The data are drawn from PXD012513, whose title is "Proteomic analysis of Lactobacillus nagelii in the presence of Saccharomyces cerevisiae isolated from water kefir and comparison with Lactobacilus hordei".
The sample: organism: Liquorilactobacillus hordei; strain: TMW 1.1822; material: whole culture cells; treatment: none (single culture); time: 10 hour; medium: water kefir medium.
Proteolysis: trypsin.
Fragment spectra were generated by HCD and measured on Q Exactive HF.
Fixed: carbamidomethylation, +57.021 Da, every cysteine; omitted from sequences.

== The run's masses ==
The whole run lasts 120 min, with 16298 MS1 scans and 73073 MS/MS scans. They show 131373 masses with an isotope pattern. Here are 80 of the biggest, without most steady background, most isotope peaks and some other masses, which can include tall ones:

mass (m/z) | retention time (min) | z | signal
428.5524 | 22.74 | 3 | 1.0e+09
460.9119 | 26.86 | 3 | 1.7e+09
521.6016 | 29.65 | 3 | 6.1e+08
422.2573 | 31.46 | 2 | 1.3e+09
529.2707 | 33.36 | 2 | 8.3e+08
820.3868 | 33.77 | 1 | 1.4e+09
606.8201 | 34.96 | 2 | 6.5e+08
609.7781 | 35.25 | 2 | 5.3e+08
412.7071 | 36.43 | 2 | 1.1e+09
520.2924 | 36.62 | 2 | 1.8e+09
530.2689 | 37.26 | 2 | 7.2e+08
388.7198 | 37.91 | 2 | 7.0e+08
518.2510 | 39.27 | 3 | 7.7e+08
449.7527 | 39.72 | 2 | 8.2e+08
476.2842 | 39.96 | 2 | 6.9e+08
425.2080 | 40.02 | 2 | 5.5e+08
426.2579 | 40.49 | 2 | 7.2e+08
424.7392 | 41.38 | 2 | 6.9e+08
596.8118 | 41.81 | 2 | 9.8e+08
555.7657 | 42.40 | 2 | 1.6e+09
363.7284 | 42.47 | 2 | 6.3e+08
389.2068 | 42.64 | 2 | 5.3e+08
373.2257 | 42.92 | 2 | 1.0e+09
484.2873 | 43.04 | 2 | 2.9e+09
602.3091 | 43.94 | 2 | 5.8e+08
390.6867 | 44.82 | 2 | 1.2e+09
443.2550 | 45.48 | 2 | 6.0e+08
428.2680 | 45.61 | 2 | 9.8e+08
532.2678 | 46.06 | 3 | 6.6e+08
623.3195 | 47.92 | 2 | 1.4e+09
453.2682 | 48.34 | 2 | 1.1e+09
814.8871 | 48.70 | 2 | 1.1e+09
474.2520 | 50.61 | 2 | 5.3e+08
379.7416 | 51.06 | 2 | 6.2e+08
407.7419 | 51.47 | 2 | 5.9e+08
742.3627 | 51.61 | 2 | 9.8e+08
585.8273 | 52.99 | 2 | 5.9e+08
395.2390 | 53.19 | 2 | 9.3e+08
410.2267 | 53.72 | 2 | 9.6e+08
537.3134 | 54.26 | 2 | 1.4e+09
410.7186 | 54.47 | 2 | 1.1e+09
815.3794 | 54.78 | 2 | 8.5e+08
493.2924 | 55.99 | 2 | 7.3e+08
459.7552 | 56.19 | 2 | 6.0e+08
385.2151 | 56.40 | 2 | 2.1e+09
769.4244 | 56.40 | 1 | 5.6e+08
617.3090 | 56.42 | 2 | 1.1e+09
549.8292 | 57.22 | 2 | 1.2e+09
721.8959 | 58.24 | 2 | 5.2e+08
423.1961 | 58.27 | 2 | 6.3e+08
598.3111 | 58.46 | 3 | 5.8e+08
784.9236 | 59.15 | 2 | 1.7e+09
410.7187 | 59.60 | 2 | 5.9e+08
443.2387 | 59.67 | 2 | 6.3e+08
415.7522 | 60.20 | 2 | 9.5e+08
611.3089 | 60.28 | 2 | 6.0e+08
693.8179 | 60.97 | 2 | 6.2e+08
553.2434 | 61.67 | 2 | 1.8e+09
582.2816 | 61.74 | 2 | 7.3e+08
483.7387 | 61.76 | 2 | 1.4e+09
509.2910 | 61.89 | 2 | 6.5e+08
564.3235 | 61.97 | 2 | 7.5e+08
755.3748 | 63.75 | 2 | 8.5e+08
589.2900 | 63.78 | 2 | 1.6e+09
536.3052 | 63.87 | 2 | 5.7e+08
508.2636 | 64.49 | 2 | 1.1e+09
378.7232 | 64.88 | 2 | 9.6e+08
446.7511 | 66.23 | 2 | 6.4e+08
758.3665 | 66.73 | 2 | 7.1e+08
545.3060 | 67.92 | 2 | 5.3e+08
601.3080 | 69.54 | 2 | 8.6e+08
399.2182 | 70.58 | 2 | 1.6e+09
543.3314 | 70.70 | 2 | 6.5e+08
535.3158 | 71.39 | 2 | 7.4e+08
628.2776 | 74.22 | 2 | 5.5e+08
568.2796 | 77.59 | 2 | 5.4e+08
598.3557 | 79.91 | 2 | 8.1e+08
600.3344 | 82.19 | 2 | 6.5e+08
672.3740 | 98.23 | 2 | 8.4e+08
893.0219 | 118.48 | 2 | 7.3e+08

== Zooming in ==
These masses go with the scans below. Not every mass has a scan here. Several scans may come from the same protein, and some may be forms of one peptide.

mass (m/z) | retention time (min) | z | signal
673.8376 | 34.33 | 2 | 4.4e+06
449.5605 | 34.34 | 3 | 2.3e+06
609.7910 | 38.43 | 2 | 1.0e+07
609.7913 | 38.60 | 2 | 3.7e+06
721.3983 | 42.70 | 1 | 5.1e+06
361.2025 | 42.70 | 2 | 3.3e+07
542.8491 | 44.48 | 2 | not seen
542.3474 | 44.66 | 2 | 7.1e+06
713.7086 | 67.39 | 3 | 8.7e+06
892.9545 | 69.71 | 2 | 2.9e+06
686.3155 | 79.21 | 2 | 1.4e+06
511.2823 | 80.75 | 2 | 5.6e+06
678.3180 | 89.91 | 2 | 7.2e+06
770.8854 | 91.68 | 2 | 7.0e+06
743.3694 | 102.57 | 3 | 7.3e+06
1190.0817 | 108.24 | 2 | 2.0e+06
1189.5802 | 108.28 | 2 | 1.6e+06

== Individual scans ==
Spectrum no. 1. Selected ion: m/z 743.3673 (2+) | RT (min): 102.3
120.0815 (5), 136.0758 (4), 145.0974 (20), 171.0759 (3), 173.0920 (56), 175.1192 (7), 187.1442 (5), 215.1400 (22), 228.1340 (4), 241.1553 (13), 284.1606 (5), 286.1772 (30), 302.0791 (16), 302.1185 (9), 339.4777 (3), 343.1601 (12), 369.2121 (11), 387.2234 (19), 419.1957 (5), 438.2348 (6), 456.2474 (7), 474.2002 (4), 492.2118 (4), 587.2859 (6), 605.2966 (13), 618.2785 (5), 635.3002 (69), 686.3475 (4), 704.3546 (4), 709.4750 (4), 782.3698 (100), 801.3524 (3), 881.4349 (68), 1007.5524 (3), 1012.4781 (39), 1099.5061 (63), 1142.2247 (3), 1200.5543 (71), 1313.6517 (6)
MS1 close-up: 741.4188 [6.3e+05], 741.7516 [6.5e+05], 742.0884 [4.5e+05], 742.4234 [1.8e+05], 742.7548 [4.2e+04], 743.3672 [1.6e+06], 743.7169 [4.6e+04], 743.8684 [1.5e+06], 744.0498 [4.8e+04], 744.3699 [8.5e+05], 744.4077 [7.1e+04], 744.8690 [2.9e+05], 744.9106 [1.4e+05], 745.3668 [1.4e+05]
Sequence: TAITSMVFPTMMR
Assignment confidence: 0.99
Annotation:
ion	m/z
y6	782.3698
y10	1200.5543
y5	635.3002
y7	881.4349
y9	1099.5061
b2	173.0920
y8	1012.4781
b3	286.1772
IT internal	215.1400
a2	145.0974
b4	387.2234
b6	605.2966
b4-H2O	369.2121
b5-H2O	456.2474
y1	175.1192
b6-H2O	587.2859
y11	1313.6517
IT-CO internal	187.1442
y5-NH3	618.2785
Imm-F	120.0815
TSMV internal	419.1957
b7-H2O	686.3475

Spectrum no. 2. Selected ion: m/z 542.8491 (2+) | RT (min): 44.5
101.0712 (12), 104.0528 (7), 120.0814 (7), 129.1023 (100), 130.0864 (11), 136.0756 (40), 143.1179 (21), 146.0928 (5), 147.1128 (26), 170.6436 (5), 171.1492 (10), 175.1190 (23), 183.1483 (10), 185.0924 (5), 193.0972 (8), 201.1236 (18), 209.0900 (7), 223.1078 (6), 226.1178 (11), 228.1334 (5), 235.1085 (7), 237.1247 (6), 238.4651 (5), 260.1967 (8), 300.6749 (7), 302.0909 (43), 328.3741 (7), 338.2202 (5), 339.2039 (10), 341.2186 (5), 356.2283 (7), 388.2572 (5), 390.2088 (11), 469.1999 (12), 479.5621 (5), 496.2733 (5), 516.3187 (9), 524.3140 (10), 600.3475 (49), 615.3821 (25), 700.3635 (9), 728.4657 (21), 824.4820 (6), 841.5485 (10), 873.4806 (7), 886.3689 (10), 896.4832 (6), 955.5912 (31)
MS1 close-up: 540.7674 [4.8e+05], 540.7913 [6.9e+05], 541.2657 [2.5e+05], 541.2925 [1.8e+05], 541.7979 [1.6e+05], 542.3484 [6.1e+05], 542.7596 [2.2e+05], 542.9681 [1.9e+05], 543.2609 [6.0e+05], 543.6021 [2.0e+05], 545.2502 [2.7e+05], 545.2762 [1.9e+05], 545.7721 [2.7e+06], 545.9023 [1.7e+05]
Sequence: KNLIVQQIK selected as M+1
Assignment confidence: 0.99
Annotation:
ion	m/z
y1-H2O	129.1023
y8	955.5912
y1	147.1128
y5	615.3821
y6	728.4657
Imm-Q	101.0712
b2-NH3	226.1178
y1-NH3	130.0864
b3-NH3	339.2039
y7	841.5485
y4	516.3187
y2	260.1967
b3	356.2283
y3	388.2572
NLI internal	341.2186
b3-H2O	338.2202

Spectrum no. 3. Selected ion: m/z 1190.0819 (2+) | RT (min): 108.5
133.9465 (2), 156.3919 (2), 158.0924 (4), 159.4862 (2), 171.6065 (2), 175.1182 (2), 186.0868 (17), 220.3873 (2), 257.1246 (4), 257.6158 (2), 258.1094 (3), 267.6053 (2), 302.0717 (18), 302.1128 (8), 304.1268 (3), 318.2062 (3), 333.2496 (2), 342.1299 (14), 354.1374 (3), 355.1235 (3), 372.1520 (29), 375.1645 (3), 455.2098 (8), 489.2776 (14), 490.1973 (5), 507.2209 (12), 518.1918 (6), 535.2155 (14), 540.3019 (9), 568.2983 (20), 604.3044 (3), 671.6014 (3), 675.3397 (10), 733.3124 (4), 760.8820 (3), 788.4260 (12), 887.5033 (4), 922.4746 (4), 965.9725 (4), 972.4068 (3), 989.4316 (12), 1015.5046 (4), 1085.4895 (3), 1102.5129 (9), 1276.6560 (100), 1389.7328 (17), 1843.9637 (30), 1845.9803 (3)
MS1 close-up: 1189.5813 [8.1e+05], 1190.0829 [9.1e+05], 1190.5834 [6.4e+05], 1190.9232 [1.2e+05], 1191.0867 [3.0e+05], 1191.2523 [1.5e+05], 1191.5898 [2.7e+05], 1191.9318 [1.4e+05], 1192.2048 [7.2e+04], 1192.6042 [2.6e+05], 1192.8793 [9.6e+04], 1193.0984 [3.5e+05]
Sequence: NAADYPEDLLPEYVIADSQVR selected as M+1
Assignment confidence: 0.99
Annotation:
ion	m/z
y11	1276.6560
y16	1843.9637
b4	372.1520
PEDLL internal	568.2983
b2	186.0868
y12	1389.7328
b5	535.2155
PED internal	342.1299
y4	489.2776
a5	507.2209
b9	989.4316
y7	788.4260
y6	675.3397
b10	1102.5129
b5-NH3	518.1918
b3	257.1246
y8	887.5033
y16++	922.4746
a2	158.0924
y5	604.3044
AAD internal	258.1094
b10-NH3	1085.4895
b9-NH3	972.4068
b4-NH3	355.1235
b4-H2O	354.1374
y1	175.1182

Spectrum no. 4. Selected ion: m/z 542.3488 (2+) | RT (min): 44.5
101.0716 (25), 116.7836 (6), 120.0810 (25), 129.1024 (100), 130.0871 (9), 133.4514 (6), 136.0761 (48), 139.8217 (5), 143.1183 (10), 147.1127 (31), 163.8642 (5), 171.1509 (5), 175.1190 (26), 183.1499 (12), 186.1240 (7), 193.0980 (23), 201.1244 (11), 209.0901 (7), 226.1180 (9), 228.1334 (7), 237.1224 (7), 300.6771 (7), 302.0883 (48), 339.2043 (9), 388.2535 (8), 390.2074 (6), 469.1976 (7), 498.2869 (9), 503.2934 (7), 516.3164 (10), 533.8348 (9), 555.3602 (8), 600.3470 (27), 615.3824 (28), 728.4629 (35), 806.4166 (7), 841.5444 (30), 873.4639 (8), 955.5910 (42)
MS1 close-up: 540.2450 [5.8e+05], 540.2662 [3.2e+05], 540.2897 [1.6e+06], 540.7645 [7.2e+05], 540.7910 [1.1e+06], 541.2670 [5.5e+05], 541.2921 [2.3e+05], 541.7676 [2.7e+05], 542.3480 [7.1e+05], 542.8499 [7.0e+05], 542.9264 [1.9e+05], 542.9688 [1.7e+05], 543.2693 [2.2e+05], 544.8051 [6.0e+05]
Sequence: KNLIVQQIK
Assignment confidence: 0.99
Annotation:
ion	m/z
y1-H2O	129.1024
y8	955.5910
y6	728.4629
y1	147.1127
y7	841.5444
y5	615.3824
Imm-Q	101.0716
y4	516.3164
b3-NH3	339.2043
parent-NH3++	533.8348
b2-NH3	226.1180
y1-NH3	130.0871
y3	388.2535

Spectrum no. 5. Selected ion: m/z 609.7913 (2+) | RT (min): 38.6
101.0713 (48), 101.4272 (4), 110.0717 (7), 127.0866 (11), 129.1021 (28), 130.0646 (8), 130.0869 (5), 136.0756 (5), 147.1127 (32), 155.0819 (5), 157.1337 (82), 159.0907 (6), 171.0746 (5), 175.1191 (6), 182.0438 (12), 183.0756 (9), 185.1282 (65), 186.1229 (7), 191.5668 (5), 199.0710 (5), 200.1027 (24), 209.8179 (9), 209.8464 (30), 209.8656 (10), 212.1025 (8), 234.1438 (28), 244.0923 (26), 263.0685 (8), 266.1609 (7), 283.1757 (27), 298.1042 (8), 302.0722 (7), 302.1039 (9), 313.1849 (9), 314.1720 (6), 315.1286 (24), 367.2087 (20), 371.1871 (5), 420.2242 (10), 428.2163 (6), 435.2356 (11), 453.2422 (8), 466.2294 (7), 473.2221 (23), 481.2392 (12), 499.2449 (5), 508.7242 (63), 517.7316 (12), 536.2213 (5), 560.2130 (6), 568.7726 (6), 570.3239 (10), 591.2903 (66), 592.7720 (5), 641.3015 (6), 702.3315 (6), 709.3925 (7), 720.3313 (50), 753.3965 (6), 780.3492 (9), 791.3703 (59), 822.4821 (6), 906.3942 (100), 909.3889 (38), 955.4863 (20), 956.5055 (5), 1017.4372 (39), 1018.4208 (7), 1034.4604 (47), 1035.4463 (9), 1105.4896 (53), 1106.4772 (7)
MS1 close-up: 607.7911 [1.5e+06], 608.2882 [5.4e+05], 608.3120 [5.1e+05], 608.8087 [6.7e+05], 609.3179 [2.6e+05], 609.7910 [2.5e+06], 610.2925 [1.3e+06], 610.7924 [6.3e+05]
Sequence: IAQDAEGNWSK
Assignment confidence: 0.99
Annotation:
ion	m/z
y8	906.3942
a2	157.1337
y5	591.2903
b2	185.1282
y9-H2O++	508.7242
y7	791.3703
y10	1105.4896
y6	720.3313
Imm-Q	101.0713
y9	1034.4604
y9-NH3	1017.4372
y1	147.1127
y1-H2O	129.1021
y2	234.1438
QD internal	244.0923
AQ internal	200.1027
AQD internal	315.1286
y9++	517.7316
b5-H2O	481.2392
y3	420.2242
b3	313.1849
Imm-W	159.0907
b4	428.2163
y6-H2O	702.3315
y1-NH3	130.0869
b5	499.2449

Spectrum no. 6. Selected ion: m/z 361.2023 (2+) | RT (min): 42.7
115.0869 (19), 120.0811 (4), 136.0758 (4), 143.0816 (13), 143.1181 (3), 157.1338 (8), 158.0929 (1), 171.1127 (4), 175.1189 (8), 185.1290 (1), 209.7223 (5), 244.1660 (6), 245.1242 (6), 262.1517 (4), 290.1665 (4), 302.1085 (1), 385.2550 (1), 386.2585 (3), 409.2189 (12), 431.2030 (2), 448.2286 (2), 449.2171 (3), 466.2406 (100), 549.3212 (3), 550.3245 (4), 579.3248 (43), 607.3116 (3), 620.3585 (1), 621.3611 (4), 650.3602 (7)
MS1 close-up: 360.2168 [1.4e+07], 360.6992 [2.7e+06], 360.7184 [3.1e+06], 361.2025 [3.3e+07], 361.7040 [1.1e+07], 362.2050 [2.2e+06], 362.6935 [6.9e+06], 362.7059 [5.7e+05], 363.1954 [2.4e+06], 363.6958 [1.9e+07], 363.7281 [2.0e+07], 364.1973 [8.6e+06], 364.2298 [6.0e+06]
Sequence: AAIGFSR
Assignment confidence: 0.99
Annotation:
ion	m/z
y4	466.2406
y5	579.3248
a2	115.0869
b2	143.0816
y3	409.2189
y1	175.1189
AI-CO internal	157.1338
y6	650.3602
y2-NH3	245.1242
IG internal	171.1127
y5++	290.1665
y2	262.1517
Imm-F	120.0811
IG-CO internal	143.1181
y4-NH3	449.2171
y4-H2O	448.2286
y1-NH3	158.0929
AI internal	185.1290

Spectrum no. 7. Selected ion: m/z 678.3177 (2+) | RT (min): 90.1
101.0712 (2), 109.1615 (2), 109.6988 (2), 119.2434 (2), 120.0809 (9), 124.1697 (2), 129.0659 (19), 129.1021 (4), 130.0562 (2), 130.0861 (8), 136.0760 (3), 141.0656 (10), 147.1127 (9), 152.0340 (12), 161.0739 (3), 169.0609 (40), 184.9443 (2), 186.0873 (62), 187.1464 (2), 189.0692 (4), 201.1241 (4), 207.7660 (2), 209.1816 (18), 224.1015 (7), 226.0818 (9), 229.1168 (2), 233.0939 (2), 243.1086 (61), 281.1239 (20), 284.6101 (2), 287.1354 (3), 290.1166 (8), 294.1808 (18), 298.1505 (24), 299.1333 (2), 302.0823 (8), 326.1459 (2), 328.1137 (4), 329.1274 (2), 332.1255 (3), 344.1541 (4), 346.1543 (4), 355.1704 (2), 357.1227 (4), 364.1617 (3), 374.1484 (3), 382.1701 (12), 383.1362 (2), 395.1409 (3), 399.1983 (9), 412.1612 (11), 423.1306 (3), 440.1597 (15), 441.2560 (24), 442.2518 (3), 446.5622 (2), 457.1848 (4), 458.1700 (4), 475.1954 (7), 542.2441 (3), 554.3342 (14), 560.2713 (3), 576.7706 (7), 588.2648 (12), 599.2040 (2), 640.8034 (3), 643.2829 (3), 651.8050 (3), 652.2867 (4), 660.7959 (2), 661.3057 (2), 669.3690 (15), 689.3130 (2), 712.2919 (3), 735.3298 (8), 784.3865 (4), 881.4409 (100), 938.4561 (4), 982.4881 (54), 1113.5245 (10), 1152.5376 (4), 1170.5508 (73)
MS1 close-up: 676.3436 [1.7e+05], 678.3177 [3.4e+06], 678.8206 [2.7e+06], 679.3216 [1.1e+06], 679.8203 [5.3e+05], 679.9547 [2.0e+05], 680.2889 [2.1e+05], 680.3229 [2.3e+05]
Sequence: GQGMTPDDIFFK
Assignment confidence: 0.99
Annotation:
ion	m/z
y7	881.4409
y10	1170.5508
b2	186.0873
b3	243.1086
y8	982.4881
b2-NH3	169.0609
y2	294.1808
y4	554.3342
PDDIF internal	588.2648
y9	1113.5245
y1	147.1127
Imm-F	120.0809
b3-NH3	226.0818
GMT internal	290.1166
PDDIFF internal	735.3298
y1-NH3	130.0861
b5	475.1954
y10-H2O++	576.7706
PDD internal	328.1137
GM internal	189.0692
y10-H2O	1152.5376
b5-NH3	458.1700
a4	346.1543
y1-H2O	129.1021
b5-H2O	457.1848
y6	784.3865
b4-NH3	357.1227
DI-CO internal	201.1241
y11-H2O++	640.8034
b4	374.1484
GM-CO internal	161.0739
DI internal	229.1168
MT internal	233.0939
Imm-Q	101.0712

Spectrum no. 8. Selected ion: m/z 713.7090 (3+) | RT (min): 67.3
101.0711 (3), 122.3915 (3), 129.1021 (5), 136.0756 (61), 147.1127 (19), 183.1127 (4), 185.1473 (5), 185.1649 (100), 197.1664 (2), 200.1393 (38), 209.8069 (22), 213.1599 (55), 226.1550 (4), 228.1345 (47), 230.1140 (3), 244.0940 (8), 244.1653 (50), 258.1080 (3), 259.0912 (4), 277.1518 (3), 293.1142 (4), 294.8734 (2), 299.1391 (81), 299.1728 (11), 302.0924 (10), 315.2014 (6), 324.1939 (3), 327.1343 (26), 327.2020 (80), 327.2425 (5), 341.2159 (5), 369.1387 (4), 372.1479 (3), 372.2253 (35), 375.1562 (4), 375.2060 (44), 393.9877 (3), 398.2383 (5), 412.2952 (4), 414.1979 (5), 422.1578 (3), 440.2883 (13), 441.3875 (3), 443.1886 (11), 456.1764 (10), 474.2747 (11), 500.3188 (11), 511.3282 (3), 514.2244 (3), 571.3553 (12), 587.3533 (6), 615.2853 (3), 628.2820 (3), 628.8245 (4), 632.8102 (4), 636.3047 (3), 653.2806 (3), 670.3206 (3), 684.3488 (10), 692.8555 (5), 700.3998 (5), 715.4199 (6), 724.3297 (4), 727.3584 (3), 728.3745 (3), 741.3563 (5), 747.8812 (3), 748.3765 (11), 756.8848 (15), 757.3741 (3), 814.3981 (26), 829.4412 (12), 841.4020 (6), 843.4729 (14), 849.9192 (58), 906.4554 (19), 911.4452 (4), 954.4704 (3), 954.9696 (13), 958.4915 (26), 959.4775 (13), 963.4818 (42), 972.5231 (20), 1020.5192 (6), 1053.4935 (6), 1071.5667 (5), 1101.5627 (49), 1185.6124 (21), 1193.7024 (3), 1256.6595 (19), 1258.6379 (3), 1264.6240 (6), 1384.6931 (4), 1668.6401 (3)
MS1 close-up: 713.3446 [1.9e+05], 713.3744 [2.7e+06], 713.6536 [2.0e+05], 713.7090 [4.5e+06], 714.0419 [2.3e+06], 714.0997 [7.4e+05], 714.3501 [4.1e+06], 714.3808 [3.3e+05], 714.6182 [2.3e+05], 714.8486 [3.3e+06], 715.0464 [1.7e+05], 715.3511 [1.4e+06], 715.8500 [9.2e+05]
Sequence: VLNLADQQANIEEEAKGPAK selected as M+1
Assignment confidence: 0.95
Other possibilities: VLNLADQQANIEEEAKGAPK selected as M+1, 0.05
Annotation under the best match:
ion	m/z
a2	185.1649
b3	327.2020
y16++	849.9192
b2	213.1599
LN internal	228.1345
y18++	963.4818
y2-H2O	200.1393
y4	372.2253
y9	958.4915
y15++	814.3981
y11	1185.6124
y1	147.1127
y12	1256.6595
y17++	906.4554
y14++	756.8848
y18-NH3++	954.9696
b4	440.2883
y8	829.4412
y6	571.3553
NLA internal	299.1728
y14-NH3++	748.3765
y5	500.3188
ADQQ internal	443.1886
y13-NH3++	684.3488
DQ internal	244.0940
y16-NH3++	841.4020
y3	315.2014
LNL internal	341.2159
y10	1071.5667
y13++	692.8555
y7	700.3998
NLAD internal	414.1979
y1-H2O	129.1021
y13	1384.6931
y12++	628.8245
EE internal	259.0912
y14-H2O++	747.8812
y18-H2O++	954.4704
b5	511.3282
Imm-Q	101.0711

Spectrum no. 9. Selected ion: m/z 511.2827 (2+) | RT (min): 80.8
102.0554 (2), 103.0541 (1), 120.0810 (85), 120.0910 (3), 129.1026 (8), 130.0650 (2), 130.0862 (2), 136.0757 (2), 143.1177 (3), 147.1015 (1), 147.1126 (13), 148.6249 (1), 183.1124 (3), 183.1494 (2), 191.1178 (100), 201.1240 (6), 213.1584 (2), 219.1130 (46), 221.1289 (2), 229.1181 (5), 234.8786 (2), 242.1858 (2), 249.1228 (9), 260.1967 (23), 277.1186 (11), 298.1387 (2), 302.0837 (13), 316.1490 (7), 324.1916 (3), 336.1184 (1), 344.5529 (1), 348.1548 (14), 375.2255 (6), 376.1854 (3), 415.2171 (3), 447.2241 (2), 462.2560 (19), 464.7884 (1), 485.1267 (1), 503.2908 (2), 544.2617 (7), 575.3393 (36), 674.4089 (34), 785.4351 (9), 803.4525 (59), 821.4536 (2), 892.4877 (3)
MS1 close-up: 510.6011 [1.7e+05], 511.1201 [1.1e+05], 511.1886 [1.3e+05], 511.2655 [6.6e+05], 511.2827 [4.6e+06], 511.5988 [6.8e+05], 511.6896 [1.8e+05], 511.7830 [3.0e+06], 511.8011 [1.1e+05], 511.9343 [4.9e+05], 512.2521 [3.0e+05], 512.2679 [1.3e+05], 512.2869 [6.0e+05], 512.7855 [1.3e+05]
Sequence: AFEVLSDIK
Assignment confidence: 0.99
Annotation:
ion	m/z
a2	191.1178
Imm-F	120.0810
y7	803.4525
b2	219.1130
y5	575.3393
y6	674.4089
y2	260.1967
y4	462.2560
b3	348.1548
y1	147.1126
FE internal	277.1186
y7-H2O	785.4351
FE-CO internal	249.1228
y1-H2O	129.1026
LSD internal	316.1490
LS internal	201.1240
y3	375.2255
EV internal	229.1181
VLSD internal	415.2171
LS-H2O internal	183.1124
FEV internal	376.1854
b4	447.2241
y1-NH3	130.0862
VL internal	213.1584
Imm-E	102.0554
LSD-H2O internal	298.1387
y2-H2O	242.1858

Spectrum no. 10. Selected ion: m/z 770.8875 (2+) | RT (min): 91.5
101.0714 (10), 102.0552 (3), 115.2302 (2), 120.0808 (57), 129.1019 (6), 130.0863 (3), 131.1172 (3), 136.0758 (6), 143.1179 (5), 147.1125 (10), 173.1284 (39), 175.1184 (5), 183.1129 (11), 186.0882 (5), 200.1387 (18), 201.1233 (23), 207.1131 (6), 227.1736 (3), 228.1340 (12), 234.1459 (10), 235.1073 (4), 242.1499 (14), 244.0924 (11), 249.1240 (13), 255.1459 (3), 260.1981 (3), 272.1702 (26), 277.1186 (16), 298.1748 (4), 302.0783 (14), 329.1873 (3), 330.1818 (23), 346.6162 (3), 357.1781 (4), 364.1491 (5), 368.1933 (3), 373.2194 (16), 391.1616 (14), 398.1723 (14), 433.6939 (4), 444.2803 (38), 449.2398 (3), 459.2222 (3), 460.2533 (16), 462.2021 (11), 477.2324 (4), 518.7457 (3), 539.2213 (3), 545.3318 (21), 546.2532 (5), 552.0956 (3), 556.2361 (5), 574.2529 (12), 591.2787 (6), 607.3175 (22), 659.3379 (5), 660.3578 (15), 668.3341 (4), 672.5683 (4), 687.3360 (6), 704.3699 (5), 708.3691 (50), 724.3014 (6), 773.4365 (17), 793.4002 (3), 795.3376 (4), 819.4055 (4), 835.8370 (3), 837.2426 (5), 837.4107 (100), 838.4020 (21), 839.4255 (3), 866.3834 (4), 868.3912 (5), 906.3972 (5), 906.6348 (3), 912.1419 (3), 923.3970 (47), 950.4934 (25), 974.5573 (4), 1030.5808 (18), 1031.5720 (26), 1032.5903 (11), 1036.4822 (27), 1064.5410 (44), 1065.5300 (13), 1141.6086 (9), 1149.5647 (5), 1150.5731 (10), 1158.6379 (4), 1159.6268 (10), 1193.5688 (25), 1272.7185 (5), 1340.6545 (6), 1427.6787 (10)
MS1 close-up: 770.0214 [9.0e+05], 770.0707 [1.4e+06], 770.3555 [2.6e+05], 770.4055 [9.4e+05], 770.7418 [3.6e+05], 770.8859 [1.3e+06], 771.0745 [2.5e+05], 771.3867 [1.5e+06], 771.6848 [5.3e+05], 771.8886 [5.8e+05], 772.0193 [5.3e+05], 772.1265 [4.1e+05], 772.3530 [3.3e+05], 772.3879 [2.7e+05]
Sequence: LSFENIETFSTPR
Assignment confidence: 0.99
Annotation:
ion	m/z
y7	837.4107
Imm-F	120.0808
y6	708.3691
y9	1064.5410
a2	173.1284
y2	272.1702
y8	950.4934
y10	1193.5688
b3-H2O	330.1818
b2	201.1233
y5	607.3175
NI-CO internal	200.1387
y4	460.2533
FE internal	277.1186
y3	373.2194
FEN internal	391.1616
TF internal	249.1240
NI internal	228.1340
b5-NH3	574.2529
EN internal	244.0924
b2-H2O	183.1129
y12	1427.6787
y11	1340.6545
SF-CO internal	207.1131
b6-NH3	687.3360
b5	591.2787
SFE internal	364.1491
b6	704.3699
y1	175.1184
b4	477.2324
y7-H2O	819.4055
ENI internal	357.1781
SF internal	235.1073
a4	449.2398
Imm-E	102.0552
b4-H2O	459.2222
y2-NH3	255.1459

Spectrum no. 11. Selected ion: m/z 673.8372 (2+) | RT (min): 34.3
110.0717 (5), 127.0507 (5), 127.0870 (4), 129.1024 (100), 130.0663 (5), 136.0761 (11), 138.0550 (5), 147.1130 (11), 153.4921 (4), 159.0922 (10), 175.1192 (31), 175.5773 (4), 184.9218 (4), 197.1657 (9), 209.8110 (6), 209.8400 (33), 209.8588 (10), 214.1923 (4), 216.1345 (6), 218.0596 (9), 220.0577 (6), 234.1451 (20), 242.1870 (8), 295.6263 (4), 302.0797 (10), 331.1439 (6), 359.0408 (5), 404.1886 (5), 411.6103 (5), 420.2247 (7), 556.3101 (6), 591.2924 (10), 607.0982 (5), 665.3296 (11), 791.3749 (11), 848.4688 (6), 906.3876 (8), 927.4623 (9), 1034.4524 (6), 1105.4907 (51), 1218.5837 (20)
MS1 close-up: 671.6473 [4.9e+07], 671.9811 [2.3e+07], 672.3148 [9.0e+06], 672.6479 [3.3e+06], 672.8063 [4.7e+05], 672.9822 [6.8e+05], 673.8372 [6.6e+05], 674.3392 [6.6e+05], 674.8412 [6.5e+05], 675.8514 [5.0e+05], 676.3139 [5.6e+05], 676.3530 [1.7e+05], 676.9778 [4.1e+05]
Compared with scan 5, the neutral mass is about 128.09 Da heavier. Shared peaks include that scan's y1, y2, y3, y5, y7, y8, y9 and y10. Moved by the same mass: that scan's b4 to 556.3101 (b5 here).
Sequence: KIAQDAEGNWSK
Assignment confidence: 0.99
Annotation:
ion	m/z
y1-H2O	129.1024
y10	1105.4907
y11	1218.5837
y2	234.1451
y1	147.1130
y7	791.3749
parent-NH3++	665.3296
Imm-W	159.0922
y5	591.2924
b9	927.4623
b2	242.1870
y8	906.3876
y3	420.2247
y2-H2O	216.1345
b5	556.3101
y9	1034.4524
a2	214.1923

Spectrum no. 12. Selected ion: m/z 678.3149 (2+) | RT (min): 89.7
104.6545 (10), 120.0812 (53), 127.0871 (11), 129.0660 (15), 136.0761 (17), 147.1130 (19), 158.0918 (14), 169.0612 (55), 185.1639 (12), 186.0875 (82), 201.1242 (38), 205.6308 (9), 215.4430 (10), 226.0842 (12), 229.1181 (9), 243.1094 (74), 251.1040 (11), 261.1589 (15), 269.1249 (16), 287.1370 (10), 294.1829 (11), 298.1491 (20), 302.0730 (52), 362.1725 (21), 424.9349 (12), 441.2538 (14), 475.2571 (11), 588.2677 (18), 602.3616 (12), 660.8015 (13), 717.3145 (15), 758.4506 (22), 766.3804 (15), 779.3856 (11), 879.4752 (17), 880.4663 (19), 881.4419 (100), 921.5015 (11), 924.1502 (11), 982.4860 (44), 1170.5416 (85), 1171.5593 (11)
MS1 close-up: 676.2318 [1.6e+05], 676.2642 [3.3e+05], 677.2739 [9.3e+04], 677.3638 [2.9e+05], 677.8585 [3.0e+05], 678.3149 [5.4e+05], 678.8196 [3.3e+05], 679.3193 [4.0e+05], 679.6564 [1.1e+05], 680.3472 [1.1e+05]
Same precursor as scan 7 and at about the same time. Shared peaks include that scan's b2, b3, y1, y2, y7, y8 and y10.
Sequence: GQGMTPDDIFFK
Assignment confidence: 0.99
Annotation:
ion	m/z
y7	881.4419
y10	1170.5416
b2	186.0875
b3	243.1094
b2-NH3	169.0612
Imm-F	120.0812
y8	982.4860
DI-CO internal	201.1242
y1	147.1130
PDDIF internal	588.2677
y6-H2O	766.3804
IF internal	261.1589
y3	441.2538
a2	158.0918
b3-NH3	226.0842
y2	294.1829
DI internal	229.1181

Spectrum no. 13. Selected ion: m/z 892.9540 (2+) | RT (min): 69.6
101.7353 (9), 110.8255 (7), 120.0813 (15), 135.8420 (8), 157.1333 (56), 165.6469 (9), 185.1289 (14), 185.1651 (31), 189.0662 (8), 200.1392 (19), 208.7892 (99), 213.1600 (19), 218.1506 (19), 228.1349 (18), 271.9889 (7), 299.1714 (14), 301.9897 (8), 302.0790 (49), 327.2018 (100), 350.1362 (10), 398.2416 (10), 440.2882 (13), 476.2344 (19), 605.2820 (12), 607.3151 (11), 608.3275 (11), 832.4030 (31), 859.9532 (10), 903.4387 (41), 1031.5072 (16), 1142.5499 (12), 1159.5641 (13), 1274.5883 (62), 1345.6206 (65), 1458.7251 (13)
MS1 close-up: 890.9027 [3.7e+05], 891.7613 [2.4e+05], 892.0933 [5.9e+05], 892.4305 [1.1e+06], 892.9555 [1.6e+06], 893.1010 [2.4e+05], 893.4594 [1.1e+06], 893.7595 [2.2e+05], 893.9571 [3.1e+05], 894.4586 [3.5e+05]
Sequence: VLNLADQQANIEEEAK
Assignment confidence: 0.99
Annotation:
ion	m/z
b3	327.2018
y12	1345.6206
y11	1274.5883
LA-CO internal	157.1333
y8	903.4387
y7	832.4030
a2	185.1651
y2-H2O	200.1392
y4	476.2344
b2	213.1600
y2	218.1506
LN internal	228.1349
y9	1031.5072
NLA internal	299.1714
LA internal	185.1289
y10	1159.5641
y13	1458.7251
b4	440.2882
y5	605.2820
y10-NH3	1142.5499

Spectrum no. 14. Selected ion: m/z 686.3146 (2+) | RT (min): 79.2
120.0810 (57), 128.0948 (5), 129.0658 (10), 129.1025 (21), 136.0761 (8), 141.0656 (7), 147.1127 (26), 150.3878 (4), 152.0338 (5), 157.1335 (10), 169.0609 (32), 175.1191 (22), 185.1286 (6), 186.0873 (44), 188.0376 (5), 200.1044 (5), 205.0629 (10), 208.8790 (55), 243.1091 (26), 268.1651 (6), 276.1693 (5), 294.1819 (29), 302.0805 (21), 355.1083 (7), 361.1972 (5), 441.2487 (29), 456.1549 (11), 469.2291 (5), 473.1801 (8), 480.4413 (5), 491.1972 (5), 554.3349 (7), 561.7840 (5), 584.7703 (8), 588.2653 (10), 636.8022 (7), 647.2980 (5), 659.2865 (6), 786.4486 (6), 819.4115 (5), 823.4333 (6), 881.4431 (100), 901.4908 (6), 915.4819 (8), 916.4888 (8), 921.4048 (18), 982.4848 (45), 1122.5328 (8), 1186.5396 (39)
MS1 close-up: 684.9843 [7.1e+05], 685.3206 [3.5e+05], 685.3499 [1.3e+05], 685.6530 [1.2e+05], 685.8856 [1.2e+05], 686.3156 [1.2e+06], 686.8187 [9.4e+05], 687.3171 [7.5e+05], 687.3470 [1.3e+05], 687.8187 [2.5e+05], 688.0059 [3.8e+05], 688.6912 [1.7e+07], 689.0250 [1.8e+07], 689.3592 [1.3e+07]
Against scan 7, the neutral mass is about 15.99 Da heavier. Shared peaks include scan 7's b2, b3, y1, y2, y4, y7 and y8. Shifted by that mass: scan 7's b5 to 491.1972, y10 to 1186.5396.
Sequence: GQGM[Oxidation]TPDDIFFK
Assignment confidence: 0.99
Annotation:
ion	m/z
y7	881.4431
Imm-F	120.0810
y8	982.4848
b2	186.0873
y10	1186.5396
b2-NH3	169.0609
y2	294.1819
y3	441.2487
b3	243.1091
y1	147.1127
y1-H2O	129.1025
GM[Oxidation] internal	205.0629
PDDIF internal	588.2653
y10-H2O++	584.7703
b5-H2O	473.1801
y4	554.3349
b5	491.1972
y2-H2O	276.1693

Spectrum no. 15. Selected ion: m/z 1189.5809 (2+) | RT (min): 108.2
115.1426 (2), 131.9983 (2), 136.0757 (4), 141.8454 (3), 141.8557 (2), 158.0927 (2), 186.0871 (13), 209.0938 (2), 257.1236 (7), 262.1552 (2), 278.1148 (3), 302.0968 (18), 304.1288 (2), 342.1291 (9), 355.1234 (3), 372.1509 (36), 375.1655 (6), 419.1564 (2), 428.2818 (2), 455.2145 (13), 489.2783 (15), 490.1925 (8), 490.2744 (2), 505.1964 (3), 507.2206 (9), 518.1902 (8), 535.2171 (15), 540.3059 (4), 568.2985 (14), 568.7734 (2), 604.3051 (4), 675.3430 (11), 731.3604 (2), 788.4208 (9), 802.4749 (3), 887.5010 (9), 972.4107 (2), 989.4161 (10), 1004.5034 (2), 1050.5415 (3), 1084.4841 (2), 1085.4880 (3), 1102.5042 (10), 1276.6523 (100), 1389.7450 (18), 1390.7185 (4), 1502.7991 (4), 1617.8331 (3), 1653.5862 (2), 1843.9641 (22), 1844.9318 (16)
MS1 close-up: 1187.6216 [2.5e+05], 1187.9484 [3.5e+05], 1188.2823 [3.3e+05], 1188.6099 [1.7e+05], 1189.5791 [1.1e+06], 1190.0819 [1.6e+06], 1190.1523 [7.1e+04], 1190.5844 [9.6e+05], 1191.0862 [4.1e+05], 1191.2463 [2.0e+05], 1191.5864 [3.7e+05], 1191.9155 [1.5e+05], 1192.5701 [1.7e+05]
Sequence: NAADYPEDLLPEYVIADSQVR
Assignment confidence: 0.99
Annotation:
ion	m/z
y11	1276.6523
b4	372.1509
y16	1843.9641
y12	1389.7450
b5	535.2171
y4	489.2783
PEDLL internal	568.2985
b2	186.0871
PEDL internal	455.2145
y6	675.3430
b9	989.4161
b10	1102.5042
y8	887.5010
PED internal	342.1291
y7	788.4208
a5	507.2206
b5-NH3	518.1902
b3	257.1236
Imm-Y	136.0757
y5	604.3051
y13	1502.7991
b10-NH3	1085.4880
y14	1617.8331
DYPE internal	505.1964
b4-NH3	355.1234
y9	1050.5415
b9-NH3	972.4107
a2	158.0927
b10-H2O	1084.4841

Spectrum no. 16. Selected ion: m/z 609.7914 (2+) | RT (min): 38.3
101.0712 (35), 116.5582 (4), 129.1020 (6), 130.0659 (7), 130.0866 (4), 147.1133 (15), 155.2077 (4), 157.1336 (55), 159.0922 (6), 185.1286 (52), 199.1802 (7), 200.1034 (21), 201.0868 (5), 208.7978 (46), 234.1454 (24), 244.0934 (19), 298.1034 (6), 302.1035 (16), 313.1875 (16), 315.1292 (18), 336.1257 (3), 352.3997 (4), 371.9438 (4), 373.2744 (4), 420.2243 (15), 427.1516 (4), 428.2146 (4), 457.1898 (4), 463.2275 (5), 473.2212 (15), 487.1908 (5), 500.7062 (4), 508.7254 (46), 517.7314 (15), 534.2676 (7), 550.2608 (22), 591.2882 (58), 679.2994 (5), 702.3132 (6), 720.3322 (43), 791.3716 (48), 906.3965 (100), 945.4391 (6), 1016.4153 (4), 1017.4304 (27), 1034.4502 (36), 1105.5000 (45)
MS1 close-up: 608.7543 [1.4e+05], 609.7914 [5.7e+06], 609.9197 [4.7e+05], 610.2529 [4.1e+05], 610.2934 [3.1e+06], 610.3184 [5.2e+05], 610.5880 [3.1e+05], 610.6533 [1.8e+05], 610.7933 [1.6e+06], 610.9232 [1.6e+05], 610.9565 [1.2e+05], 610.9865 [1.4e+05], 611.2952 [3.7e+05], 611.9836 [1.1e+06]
Same precursor as scan 5 and at about the same time. Shared peaks include scan 5's y3, y5, y6, y7, y8, y9, y9++ and y10.
Sequence: IAQDAEGNWSK
Assignment confidence: 0.99
Annotation:
ion	m/z
y8	906.3965
y5	591.2882
a2	157.1336
b2	185.1286
y7	791.3716
y9-H2O++	508.7254
y10	1105.5000
y6	720.3322
y9	1034.4502
Imm-Q	101.0712
y9-NH3	1017.4304
y2	234.1454
AQ internal	200.1034
QD internal	244.0934
AQD internal	315.1292
b3	313.1875
y9++	517.7314
y1	147.1133
y3	420.2243
y4	534.2676
y1-H2O	129.1020
Imm-W	159.0922
AE internal	201.0868
EGNW internal	487.1908
y1-NH3	130.0866
b4	428.2146

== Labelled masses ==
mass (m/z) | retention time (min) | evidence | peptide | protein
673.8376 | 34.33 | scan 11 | KIAQDAEGNWSK | glyS
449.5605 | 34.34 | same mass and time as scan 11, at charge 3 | KIAQDAEGNWSK | glyS
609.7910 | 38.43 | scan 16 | IAQDAEGNWSK | glyS
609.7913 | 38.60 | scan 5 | IAQDAEGNWSK | glyS
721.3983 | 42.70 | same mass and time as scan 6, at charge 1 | AAIGFSR | glyS
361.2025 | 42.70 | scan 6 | AAIGFSR | glyS
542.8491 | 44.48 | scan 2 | KNLIVQQIK selected as M+1 | glyS
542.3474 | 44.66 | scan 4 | KNLIVQQIK | glyS
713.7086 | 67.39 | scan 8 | VLNLADQQANIEEEAKGPAK selected as M+1 | glyS
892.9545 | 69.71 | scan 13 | VLNLADQQANIEEEAK | glyS
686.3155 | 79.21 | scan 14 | GQGM[Oxidation]TPDDIFFK | glyS
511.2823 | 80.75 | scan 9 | AFEVLSDIK | glyS
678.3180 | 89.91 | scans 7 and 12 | GQGMTPDDIFFK | glyS
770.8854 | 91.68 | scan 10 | LSFENIETFSTPR | glyS
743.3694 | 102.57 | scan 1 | TAITSMVFPTMMR | glyS
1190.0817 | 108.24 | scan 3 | NAADYPEDLLPEYVIADSQVR selected as M+1 | glyS
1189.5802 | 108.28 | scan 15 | NAADYPEDLLPEYVIADSQVR | glyS

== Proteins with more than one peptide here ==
- Scans 1, 2, 3, 4, 5, 6, 7, 8, 9, 10, 11, 12, 13, 14, 15 and 16: 11 peptides of Glycine--tRNA ligase beta subunit (glyS, A0A3S6QPF7, Liquorilactobacillus hordei). These scans cover residues 39-51, 57-107, 126-147 and 198-227 of its 691 residues.